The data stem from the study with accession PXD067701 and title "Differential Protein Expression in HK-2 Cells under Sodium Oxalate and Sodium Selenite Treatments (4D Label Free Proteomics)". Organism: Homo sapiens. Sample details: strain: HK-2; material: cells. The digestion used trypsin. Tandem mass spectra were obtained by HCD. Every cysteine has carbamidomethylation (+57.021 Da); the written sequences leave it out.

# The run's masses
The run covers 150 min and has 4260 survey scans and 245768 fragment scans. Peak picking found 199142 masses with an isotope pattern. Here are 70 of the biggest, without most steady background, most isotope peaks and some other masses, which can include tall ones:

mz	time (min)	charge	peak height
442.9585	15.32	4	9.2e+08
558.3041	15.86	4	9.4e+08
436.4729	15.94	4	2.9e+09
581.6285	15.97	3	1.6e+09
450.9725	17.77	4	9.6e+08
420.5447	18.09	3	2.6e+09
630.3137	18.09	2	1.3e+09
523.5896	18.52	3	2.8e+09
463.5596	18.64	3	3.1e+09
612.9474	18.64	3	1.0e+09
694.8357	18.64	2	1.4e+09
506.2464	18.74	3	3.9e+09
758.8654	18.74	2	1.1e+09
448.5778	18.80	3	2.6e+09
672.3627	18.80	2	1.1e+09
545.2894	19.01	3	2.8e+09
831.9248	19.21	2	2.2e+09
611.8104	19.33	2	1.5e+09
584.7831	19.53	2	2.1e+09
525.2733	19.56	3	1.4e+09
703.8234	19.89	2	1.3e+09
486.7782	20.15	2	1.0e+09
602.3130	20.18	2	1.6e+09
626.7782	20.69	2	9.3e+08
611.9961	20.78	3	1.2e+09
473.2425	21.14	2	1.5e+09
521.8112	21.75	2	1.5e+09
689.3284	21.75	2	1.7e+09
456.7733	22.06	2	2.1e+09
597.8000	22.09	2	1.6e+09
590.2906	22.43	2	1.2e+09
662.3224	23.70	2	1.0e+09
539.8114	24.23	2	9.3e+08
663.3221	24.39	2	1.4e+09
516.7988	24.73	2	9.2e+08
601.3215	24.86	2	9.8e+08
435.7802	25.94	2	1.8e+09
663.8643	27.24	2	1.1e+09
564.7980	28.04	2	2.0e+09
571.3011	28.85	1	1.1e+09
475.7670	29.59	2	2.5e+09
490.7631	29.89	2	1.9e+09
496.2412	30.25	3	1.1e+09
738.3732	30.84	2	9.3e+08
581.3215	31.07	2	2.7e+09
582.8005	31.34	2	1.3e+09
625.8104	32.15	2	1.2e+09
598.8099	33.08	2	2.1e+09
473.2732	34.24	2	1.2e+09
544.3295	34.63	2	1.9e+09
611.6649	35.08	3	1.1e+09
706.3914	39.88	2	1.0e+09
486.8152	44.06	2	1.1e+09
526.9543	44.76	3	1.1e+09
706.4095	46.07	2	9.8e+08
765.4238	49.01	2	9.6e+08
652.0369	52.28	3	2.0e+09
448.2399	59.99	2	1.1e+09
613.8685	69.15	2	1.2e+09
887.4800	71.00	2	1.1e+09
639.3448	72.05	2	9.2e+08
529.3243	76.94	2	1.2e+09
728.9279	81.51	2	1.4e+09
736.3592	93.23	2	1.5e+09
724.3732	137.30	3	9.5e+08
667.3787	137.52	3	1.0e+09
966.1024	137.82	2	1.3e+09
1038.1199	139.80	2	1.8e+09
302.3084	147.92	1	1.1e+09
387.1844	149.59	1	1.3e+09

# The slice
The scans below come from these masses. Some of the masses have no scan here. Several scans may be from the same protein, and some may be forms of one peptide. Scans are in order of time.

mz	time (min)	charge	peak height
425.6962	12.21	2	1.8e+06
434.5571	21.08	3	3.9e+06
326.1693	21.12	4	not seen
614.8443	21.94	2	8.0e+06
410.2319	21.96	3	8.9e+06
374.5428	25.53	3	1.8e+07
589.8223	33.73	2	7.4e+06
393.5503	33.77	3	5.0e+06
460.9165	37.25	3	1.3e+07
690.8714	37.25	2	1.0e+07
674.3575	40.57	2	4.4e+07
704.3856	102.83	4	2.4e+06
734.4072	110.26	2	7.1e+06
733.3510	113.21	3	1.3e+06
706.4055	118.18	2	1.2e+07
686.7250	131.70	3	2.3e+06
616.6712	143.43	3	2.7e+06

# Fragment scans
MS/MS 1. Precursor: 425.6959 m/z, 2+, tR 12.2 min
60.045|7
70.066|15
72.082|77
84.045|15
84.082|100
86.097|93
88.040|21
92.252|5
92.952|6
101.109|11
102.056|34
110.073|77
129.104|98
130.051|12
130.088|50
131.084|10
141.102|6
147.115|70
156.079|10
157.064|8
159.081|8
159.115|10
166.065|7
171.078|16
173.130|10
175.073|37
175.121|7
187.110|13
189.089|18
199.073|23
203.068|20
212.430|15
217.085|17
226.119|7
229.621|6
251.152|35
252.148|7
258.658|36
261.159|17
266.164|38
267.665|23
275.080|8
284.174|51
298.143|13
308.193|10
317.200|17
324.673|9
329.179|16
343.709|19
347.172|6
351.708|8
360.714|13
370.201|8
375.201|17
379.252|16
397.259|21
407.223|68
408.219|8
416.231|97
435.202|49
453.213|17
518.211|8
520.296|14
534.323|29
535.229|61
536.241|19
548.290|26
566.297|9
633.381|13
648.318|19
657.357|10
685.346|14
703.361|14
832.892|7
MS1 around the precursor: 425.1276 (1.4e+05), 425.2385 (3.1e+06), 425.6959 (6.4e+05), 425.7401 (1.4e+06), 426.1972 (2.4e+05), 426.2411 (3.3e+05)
Potential peptides:
* DSICNNK	very high
Assignments:
147.115 → y1
261.159 → y2
375.201 → y3
535.229 → y4
648.318 → y5
203.068 → b2
129.104 → y1-H2O
130.088 → y1-NH3
518.211 → y4-NH3
298.143 → b3-H2O
88.040 → a1
175.073 → a2
60.045 → imm. S
84.082 → imm. K-NH3
86.097 → imm. L/I
101.109 → imm. K

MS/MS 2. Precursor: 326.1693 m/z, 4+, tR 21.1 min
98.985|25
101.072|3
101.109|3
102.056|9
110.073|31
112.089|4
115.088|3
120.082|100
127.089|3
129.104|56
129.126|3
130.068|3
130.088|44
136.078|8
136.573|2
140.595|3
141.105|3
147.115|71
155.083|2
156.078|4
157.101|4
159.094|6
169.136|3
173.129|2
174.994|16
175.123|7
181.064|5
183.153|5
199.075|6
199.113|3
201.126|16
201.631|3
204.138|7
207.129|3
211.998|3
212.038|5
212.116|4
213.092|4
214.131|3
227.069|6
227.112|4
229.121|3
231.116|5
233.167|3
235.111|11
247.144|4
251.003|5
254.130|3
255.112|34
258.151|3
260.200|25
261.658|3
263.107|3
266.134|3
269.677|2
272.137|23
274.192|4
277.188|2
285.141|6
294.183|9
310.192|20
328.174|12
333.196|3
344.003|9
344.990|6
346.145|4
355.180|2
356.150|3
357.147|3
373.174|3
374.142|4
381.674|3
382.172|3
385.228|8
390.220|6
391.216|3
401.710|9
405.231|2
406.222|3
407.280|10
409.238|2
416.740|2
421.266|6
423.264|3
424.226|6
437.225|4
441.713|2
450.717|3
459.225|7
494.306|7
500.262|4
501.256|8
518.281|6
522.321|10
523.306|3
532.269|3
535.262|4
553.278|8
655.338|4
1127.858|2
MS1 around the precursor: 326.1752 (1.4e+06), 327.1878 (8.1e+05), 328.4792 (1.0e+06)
Potential peptides:
* DRLDFHQGWK	very high
Assignments:
147.115 → y1
333.196 → y2
390.220 → y3
518.281 → y4
655.338 → y5
328.174 → y5²⁺
401.710 → y6²⁺
459.225 → y7²⁺
272.137 → b2
136.573 → b2²⁺
385.228 → b3
500.262 → b4
129.104 → y1-H2O
130.088 → y1-NH3
501.256 → y4-NH3
450.717 → y7-NH3²⁺
254.130 → b2-H2O
255.112 → b2-NH3
201.126 → internal LD-CO
229.121 → internal LD
235.111 → internal DF-CO
263.107 → internal DF
101.072 → imm. Q
101.109 → imm. K
110.073 → imm. H
112.089 → imm. R-NH3
120.082 → imm. F
159.094 → imm. W

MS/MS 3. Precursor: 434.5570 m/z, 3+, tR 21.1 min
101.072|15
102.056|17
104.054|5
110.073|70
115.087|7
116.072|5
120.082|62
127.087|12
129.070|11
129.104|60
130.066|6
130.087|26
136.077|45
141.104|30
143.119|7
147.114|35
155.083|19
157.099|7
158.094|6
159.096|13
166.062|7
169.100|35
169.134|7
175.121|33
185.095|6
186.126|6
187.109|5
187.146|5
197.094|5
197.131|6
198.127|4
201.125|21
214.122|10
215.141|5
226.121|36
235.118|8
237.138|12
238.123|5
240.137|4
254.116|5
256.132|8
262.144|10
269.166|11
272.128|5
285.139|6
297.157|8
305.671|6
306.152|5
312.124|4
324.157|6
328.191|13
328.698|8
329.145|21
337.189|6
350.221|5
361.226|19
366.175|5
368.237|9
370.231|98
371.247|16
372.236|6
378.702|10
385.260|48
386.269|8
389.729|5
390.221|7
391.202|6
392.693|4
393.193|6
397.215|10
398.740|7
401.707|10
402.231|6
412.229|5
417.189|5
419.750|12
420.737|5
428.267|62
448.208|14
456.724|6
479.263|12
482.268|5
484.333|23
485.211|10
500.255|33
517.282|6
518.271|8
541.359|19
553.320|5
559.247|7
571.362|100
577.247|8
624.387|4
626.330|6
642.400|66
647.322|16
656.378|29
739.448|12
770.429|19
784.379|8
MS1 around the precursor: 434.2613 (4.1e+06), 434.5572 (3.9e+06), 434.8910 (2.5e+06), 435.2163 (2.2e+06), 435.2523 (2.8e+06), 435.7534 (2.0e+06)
The same neutral mass as scan 2, in a different charge state and at about the same time. Shared peaks include that scan's b4, y1, y3, y4 and y6²⁺.
Potential peptides:
* DRLDFHQGWK	very high
Assignments:
147.114 → y1
390.221 → y3
518.271 → y4
401.707 → y6²⁺
500.255 → b4
647.322 → b5
784.379 → b6
392.693 → b6²⁺
456.724 → b7²⁺
129.104 → y1-H2O
130.087 → y1-NH3
393.193 → y6-NH3²⁺
448.208 → b7-NH3²⁺
101.072 → imm. Q
110.073 → imm. H
120.082 → imm. F

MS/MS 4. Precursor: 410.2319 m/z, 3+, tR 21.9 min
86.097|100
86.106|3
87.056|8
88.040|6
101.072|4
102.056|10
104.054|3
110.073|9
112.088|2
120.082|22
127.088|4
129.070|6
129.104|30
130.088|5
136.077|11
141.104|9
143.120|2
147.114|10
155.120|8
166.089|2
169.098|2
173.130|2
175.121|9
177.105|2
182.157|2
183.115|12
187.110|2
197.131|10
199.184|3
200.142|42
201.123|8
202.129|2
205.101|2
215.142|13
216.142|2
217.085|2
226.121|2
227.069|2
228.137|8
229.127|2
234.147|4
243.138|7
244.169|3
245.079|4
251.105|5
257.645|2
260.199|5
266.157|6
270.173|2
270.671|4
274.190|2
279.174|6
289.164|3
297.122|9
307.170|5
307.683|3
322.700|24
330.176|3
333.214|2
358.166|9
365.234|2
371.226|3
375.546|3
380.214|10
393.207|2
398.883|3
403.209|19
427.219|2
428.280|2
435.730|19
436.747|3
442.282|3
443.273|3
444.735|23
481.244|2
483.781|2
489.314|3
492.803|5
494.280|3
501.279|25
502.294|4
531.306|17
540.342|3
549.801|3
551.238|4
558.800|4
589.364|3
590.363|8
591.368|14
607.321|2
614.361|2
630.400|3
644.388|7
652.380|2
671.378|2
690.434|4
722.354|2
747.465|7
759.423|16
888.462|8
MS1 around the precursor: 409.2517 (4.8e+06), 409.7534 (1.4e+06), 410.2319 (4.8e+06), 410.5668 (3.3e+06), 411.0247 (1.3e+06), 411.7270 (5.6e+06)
Potential peptides:
* DELQVIKGNGR	very high
Assignments:
175.121 → y1
403.209 → y4
531.306 → y5
266.157 → y5²⁺
644.388 → y6
322.700 → y6²⁺
492.803 → y9²⁺
245.079 → b2
358.166 → b3
257.645 → y5-NH3²⁺
227.069 → b2-H2O
88.040 → a1
217.085 → a2
330.176 → a3
86.097 → imm. L/I
87.056 → imm. N
101.072 → imm. Q
102.056 → imm. E
112.088 → imm. R-NH3

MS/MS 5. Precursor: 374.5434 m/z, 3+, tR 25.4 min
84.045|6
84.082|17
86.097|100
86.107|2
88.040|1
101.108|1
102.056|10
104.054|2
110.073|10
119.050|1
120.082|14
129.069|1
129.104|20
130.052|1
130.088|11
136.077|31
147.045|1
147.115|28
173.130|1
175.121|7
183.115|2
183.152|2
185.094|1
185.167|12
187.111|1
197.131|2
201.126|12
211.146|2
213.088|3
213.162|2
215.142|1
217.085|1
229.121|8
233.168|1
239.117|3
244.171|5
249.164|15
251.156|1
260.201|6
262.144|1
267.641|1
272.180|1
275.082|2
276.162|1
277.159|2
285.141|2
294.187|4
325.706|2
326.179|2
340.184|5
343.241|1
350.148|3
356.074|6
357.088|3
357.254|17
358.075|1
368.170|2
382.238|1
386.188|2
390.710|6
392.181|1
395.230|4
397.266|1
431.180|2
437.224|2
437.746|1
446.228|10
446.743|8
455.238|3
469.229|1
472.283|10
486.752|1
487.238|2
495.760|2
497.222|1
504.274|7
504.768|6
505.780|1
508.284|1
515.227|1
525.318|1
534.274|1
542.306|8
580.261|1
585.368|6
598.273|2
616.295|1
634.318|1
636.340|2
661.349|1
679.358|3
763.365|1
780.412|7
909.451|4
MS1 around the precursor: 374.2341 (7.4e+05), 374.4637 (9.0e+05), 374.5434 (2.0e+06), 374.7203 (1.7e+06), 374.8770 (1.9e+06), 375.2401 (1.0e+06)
Potential peptides:
* IVETHFTFK	very high
Assignments:
147.115 → y1
294.187 → y2
395.230 → y3
542.306 → y4
679.358 → y5
340.184 → y5²⁺
780.412 → y6
390.710 → y6²⁺
909.451 → y7
455.238 → y7²⁺
504.768 → y8²⁺
213.162 → b2
129.104 → y1-H2O
130.088 → y1-NH3
277.159 → y2-NH3
661.349 → y5-H2O
763.365 → y6-NH3
446.228 → y7-H2O²⁺
495.760 → y8-H2O²⁺
185.167 → a2
201.126 → internal VE-CO
229.121 → internal VE
239.117 → internal TH
386.188 → internal THF
487.238 → internal THFT
515.227 → internal ETHF
84.045 → imm. E-H2O
84.082 → imm. K-NH3
86.097 → imm. L/I
101.108 → imm. K
102.056 → imm. E
110.073 → imm. H
120.082 → imm. F

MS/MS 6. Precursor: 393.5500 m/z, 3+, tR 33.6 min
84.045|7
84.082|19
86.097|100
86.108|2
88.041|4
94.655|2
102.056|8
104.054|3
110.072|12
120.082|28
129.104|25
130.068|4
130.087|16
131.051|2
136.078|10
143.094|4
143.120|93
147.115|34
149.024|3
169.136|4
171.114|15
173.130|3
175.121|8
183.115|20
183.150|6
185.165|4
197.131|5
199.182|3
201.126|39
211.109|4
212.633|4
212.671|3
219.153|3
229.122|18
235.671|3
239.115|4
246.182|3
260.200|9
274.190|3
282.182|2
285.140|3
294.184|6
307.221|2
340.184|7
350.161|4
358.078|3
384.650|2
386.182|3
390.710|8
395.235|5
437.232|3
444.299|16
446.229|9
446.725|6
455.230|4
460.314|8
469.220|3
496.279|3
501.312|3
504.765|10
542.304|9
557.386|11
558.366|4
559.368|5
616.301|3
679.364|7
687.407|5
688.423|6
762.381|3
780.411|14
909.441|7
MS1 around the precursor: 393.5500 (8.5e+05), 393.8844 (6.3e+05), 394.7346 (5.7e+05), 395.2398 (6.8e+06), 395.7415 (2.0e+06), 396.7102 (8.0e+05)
Compared with scan 5, the neutral mass is about 57.02 Da heavier. The peaks in common include that scan's y4, y5, y5²⁺, y6, y6²⁺, y7, y7²⁺ and y8²⁺.
Potential peptides:
* GIVETHFTFK	very high
Assignments:
147.115 → y1
294.184 → y2
395.235 → y3
542.304 → y4
679.364 → y5
340.184 → y5²⁺
780.411 → y6
390.710 → y6²⁺
909.441 → y7
455.230 → y7²⁺
504.765 → y8²⁺
171.114 → b2
129.104 → y1-H2O
130.087 → y1-NH3
446.229 → y7-H2O²⁺
143.120 → a2
201.126 → internal VE-CO
211.109 → internal VE-H2O
229.122 → internal VE
239.115 → internal TH
285.140 → internal HF
84.045 → imm. E-H2O
84.082 → imm. K-NH3
86.097 → imm. L/I
102.056 → imm. E
110.072 → imm. H
120.082 → imm. F

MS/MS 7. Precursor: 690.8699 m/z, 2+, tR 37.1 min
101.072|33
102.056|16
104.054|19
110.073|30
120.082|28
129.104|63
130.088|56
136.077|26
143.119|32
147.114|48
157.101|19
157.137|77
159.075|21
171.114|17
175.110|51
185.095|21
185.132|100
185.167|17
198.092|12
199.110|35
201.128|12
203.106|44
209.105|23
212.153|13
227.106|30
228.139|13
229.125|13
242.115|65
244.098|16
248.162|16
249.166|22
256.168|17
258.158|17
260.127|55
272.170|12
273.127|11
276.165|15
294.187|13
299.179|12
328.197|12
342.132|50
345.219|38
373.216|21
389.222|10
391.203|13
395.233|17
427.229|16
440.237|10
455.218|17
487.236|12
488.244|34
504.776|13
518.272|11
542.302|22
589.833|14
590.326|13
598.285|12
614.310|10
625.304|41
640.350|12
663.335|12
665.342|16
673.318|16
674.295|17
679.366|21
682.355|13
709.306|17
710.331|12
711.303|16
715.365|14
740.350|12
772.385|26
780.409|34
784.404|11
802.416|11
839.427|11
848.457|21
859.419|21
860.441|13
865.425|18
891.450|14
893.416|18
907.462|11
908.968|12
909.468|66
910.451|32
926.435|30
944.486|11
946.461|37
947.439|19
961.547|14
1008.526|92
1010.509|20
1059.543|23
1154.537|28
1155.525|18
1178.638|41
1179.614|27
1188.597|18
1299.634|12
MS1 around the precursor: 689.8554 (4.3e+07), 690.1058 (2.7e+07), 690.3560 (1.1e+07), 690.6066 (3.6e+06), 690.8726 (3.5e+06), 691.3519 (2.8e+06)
Compared with scan 6, the neutral mass is about 202.10 Da heavier. Shared peaks include scan 6's y1, y2, y3, y4, y5, y6 and y8²⁺. Shifted by that mass: that scan's b2 to 373.216 (b4 here).
Potential peptides:
* TTGIVETHFTFK	very high
Assignments:
147.114 → y1
294.187 → y2
395.233 → y3
542.302 → y4
679.366 → y5
780.409 → y6
909.468 → y7
1008.526 → y8
504.776 → y8²⁺
1178.638 → y10
640.350 → y11²⁺
203.106 → b2
260.127 → b3
373.216 → b4
839.427 → b8
129.104 → y1-H2O
130.088 → y1-NH3
891.450 → y7-H2O
185.095 → b2-H2O
242.115 → b3-H2O
175.110 → a2
345.219 → a4
682.355 → precursor-NH3²⁺
487.236 → internal THFT
102.056 → imm. E
110.073 → imm. H
120.082 → imm. F

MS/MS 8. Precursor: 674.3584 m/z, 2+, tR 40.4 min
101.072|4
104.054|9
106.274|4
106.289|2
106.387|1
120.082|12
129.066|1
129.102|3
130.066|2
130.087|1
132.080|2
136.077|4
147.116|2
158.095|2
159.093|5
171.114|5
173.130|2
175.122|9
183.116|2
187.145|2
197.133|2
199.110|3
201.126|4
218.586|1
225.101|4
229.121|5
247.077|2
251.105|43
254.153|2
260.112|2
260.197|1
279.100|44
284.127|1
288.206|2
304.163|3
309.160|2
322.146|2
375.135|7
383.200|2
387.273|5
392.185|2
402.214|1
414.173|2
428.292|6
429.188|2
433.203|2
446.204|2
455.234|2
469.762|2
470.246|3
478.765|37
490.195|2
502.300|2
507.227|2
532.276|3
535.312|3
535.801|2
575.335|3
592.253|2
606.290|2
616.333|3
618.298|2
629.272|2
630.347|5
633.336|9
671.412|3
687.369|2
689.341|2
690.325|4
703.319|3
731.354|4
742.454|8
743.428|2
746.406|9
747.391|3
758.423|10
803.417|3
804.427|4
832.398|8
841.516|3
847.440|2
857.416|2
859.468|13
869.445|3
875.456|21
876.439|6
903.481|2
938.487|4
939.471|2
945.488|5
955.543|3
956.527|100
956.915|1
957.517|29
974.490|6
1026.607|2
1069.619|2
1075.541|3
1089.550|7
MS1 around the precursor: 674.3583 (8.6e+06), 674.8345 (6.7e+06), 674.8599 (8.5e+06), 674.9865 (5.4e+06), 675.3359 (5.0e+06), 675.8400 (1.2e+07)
Potential peptides:
* DYIPTQQDVLR	very high
Assignments:
175.122 → y1
288.206 → y2
387.273 → y3
502.300 → y4
630.347 → y5
758.423 → y6
859.468 → y7
956.527 → y8
478.765 → y8²⁺
1069.619 → y9
535.312 → y9²⁺
279.100 → b2
392.185 → b3
158.095 → y1-NH3
469.762 → y8-H2O²⁺
470.246 → y8-NH3²⁺
251.105 → a2
171.114 → internal PT-CO
199.110 → internal PT
101.072 → imm. Q
136.077 → imm. Y

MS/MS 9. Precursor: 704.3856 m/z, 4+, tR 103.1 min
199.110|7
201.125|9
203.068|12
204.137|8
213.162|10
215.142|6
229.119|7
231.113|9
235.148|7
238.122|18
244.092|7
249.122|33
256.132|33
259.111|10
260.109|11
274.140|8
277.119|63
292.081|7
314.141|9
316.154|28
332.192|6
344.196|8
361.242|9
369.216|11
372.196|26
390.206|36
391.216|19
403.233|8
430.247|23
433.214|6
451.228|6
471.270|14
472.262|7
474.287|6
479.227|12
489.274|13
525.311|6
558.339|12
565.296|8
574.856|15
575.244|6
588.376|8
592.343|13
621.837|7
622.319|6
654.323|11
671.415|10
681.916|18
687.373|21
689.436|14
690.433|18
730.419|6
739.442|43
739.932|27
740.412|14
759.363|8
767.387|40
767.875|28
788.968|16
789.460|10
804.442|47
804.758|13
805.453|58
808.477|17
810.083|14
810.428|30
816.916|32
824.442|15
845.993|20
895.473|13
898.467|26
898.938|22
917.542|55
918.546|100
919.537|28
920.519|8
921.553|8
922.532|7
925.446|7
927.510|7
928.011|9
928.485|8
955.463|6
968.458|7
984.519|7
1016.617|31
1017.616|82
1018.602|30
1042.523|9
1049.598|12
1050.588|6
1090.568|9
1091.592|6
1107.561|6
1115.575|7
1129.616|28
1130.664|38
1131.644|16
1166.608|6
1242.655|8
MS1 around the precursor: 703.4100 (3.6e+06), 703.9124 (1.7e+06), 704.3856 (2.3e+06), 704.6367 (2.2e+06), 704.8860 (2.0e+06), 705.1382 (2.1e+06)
Potential peptides:
* ATTLPTDFNYNVDTLVQLHLKPGTR	very high
Assignments:
430.247 → y4
558.339 → y5
671.415 → y6
808.477 → y7
921.553 → y8
525.311 → y9²⁺
574.856 → y10²⁺
681.916 → y12²⁺
739.442 → y13²⁺
788.968 → y14²⁺
845.993 → y15²⁺
927.510 → y16²⁺
984.519 → y17²⁺
1115.575 → y19²⁺
810.083 → y21³⁺
274.140 → b3
1130.664 → y10-H2O
1131.644 → y10-NH3
730.419 → y13-H2O²⁺
256.132 → b3-H2O
369.216 → b4-H2O
928.011 → y16²⁺+i
Likely interfering peptide: SDIYVCMISFAHNVAAQGK (3+, m/z 704.35): b2 203.068, y3 332.192, y4 403.233, y8 824.442, y9 895.473, y12 1242.655

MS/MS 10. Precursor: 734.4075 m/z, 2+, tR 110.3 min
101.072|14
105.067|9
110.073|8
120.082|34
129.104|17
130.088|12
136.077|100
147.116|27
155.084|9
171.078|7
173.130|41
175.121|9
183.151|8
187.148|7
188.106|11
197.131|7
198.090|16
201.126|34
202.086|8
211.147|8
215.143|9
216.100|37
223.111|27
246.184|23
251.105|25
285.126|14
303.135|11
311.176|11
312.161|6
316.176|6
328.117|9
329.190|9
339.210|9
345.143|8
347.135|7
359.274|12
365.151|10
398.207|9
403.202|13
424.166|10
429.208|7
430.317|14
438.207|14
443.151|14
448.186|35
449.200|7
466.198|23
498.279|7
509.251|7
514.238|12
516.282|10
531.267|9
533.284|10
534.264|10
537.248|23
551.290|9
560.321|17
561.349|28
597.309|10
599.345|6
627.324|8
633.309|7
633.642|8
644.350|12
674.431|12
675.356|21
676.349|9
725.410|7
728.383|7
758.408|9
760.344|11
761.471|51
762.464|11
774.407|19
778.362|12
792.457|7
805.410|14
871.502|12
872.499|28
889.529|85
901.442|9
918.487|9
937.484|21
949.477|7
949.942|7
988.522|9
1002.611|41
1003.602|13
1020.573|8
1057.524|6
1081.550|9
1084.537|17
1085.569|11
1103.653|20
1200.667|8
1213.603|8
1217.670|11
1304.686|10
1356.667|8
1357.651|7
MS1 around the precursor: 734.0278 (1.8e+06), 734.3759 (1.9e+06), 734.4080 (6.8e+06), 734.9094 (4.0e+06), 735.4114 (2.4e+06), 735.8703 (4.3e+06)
Potential peptides:
* YSNTIQSIMAIVK	very high
Assignments:
147.116 → y1
246.184 → y2
359.274 → y3
561.349 → y5
674.431 → y6
761.471 → y7
889.529 → y8
1002.611 → y9
1103.653 → y10
251.105 → b2
365.151 → b3
466.198 → b4
129.104 → y1-H2O
130.088 → y1-NH3
871.502 → y8-H2O
872.499 → y8-NH3
1200.667 → y11-NH3
644.350 → y12-NH3²⁺
347.135 → b3-H2O
448.186 → b4-H2O
1304.686 → b12-NH3
223.111 → a2
725.410 → precursor-H2O²⁺
303.135 → internal SNT
403.202 → internal SIMA
101.072 → imm. Q
136.077 → imm. Y

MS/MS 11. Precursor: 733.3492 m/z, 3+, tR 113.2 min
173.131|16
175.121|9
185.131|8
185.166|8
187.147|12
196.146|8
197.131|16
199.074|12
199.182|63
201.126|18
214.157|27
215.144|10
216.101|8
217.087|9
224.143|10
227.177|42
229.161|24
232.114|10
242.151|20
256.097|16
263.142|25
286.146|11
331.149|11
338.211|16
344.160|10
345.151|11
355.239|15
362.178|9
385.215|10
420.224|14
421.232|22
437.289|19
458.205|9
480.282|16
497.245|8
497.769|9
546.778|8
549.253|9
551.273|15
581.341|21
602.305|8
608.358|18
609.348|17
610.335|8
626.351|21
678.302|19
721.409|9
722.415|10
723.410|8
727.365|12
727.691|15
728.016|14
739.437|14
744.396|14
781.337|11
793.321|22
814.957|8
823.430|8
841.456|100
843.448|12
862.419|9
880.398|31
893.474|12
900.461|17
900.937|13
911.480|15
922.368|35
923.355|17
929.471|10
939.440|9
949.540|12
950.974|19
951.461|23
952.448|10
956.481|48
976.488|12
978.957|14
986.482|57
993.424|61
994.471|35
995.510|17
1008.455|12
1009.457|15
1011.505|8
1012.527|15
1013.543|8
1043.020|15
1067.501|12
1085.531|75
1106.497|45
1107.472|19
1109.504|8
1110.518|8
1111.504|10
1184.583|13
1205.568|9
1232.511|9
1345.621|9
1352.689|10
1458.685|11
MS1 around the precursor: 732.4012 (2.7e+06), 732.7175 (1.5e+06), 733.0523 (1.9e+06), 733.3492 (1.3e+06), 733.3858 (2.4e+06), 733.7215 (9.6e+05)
Potential peptides:
* CVALSAYDLVLAEDEEMNR	high
Assignments:
175.121 → y1
549.253 → y4
678.302 → y5
793.321 → y6
922.368 → y7
993.424 → y8
1106.497 → y9
1205.568 → y10
331.149 → b3
602.305 → b6
880.398 → b8
232.114 → a2

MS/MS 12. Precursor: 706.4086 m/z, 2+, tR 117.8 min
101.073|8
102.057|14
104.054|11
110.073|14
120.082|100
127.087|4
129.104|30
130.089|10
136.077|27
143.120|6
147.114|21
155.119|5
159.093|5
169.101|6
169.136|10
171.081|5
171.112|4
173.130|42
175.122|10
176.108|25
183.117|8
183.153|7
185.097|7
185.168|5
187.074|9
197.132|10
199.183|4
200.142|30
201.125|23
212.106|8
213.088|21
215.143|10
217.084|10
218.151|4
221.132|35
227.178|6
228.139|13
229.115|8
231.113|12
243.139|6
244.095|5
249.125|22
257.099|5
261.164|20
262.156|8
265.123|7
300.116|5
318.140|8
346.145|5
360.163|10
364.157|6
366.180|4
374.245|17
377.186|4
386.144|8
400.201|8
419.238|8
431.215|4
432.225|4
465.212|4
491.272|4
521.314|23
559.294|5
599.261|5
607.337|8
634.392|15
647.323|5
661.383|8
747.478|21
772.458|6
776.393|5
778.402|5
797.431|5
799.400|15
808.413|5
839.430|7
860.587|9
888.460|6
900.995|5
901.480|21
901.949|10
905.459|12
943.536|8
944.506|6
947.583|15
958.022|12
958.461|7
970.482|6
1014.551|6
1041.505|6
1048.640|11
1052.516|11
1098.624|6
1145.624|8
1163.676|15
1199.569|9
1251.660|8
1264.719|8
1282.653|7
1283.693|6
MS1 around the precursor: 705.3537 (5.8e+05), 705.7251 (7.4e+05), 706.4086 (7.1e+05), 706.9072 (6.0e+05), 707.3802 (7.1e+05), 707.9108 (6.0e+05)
Potential peptides:
* FTDTSIILFLNK	very high
Assignments:
147.114 → y1
374.245 → y3
521.314 → y4
634.392 → y5
747.478 → y6
947.583 → y8
1048.640 → y9
1163.676 → y10
1264.719 → y11
249.125 → b2
364.157 → b3
778.402 → b7
129.104 → y1-H2O
130.089 → y1-NH3
231.113 → b2-H2O
346.145 → b3-H2O
221.132 → a2
120.082 → imm. F

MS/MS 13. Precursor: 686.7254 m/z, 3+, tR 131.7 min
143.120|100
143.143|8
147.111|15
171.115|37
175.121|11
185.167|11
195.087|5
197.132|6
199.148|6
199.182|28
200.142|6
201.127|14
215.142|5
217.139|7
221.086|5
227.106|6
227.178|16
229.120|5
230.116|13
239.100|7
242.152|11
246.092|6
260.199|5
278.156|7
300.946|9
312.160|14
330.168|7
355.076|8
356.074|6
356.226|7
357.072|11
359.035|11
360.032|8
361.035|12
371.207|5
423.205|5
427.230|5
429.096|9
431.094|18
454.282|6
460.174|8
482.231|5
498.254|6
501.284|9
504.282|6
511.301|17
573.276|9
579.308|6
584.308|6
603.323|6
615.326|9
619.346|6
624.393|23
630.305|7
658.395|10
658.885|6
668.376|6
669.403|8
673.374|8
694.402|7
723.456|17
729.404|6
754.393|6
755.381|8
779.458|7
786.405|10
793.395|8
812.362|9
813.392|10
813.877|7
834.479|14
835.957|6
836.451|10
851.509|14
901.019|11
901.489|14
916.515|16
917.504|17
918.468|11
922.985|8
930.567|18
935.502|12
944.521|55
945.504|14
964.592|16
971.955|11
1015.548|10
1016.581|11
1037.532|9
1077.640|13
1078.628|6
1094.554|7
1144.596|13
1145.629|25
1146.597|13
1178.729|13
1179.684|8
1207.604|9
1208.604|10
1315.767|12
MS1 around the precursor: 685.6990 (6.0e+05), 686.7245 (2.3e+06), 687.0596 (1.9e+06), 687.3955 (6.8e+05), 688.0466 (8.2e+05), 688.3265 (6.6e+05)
Potential peptides:
* GLSDEQIHTILQVLGHVAK	very high
Assignments:
147.111 → y1
454.282 → y4
511.301 → y5
624.393 → y6
723.456 → y7
851.509 → y8
964.592 → y9
1178.729 → y11
1315.767 → y12
658.395 → y12²⁺
901.019 → y16²⁺
944.521 → y17²⁺
171.115 → b2
1094.554 → b10
201.127 → y2-NH3
834.479 → y8-NH3
935.502 → y17-H2O²⁺
482.231 → b9-H2O²⁺
143.120 → a2

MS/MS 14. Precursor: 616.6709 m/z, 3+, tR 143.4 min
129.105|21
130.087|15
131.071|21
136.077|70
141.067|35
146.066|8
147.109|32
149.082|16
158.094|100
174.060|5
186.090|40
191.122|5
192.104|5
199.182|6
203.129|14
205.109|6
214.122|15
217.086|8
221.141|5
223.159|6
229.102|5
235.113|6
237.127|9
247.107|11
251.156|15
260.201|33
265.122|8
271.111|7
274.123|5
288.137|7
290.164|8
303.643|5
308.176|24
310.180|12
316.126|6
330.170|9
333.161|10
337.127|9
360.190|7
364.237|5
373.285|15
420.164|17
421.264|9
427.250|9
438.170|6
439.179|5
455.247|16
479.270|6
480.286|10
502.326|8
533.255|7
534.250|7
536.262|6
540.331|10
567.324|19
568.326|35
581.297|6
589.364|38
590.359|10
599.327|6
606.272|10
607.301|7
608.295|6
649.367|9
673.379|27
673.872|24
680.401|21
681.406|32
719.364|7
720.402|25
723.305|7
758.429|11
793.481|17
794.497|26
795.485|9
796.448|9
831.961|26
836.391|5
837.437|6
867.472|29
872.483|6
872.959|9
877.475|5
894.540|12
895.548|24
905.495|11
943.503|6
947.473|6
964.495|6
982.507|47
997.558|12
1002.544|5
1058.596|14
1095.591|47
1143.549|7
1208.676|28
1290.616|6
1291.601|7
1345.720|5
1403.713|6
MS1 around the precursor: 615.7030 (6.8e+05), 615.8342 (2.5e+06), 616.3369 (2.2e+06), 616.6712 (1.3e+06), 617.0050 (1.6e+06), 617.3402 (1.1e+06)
Potential peptides:
* NAFGLHLIDFMSEILK	very high
Assignments:
260.201 → y2
373.285 → y3
502.326 → y4
589.364 → y5
720.402 → y6
867.472 → y7
982.507 → y8
1095.591 → y9
1208.676 → y10
673.379 → y11²⁺
758.429 → y13²⁺
831.961 → y14²⁺
186.090 → b2
333.161 → b3
129.105 → y1-H2O
130.087 → y1-NH3
964.495 → b9-NH3
158.094 → a2
308.176 → internal GLH
330.170 → internal SEI
364.237 → internal LHL
421.264 → internal GLHL
455.247 → internal FGLH
479.270 → internal HLID

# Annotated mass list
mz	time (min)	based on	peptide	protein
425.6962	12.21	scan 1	DSICNNK	GNAI2 (or a close relative)
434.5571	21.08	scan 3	DRLDFHQGWK	SENP3
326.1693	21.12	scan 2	DRLDFHQGWK	SENP3
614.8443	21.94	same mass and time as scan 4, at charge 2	DELQVIKGNGR	RNF25
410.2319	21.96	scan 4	DELQVIKGNGR	RNF25
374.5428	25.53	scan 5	IVETHFTFK	GNAI2 (or a close relative)
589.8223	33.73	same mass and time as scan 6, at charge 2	GIVETHFTFK	GNAI2 (or a close relative)
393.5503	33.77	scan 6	GIVETHFTFK	GNAI2 (or a close relative)
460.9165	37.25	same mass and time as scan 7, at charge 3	TTGIVETHFTFK	GNAI2 (or a close relative)
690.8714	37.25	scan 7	TTGIVETHFTFK	GNAI2 (or a close relative)
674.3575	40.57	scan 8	DYIPTQQDVLR	GNAI2
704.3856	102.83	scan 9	ATTLPTDFNYNVDTLVQLHLKPGTR	NCAPH
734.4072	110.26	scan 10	YSNTIQSIMAIVK	GNAI2
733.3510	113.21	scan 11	CVALSAYDLVLAEDEEMNR	GNAI2
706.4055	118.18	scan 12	FTDTSIILFLNK	GNAI2 (or a close relative)
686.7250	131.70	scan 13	GLSDEQIHTILQVLGHVAK	RNF25
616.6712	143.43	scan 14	NAFGLHLIDFMSEILK	NCAPH

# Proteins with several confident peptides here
- Scans 1, 5, 6, 7, 8, 10, 11 and 12: 8 peptides of Guanine nucleotide-binding protein G(i) subunit alpha-2 (GNAI2, P04899). These scans cover residues 74-86, 167-177, 182-193, 225-243, 252-258 and 260-271 of its 355 residues. 5 of the peptides could also come from a close relative.
- Scans 4 and 13: 2 peptides of E3 ubiquitin-protein ligase RNF25 (RNF25, Q96BH1). These scans cover residues 29-39 and 88-106 of its 459 residues.
- Scans 9 and 14: 2 peptides of Condensin complex subunit 2 (NCAPH, Q15003). These scans cover residues 127-142 and 505-529 of its 741 residues.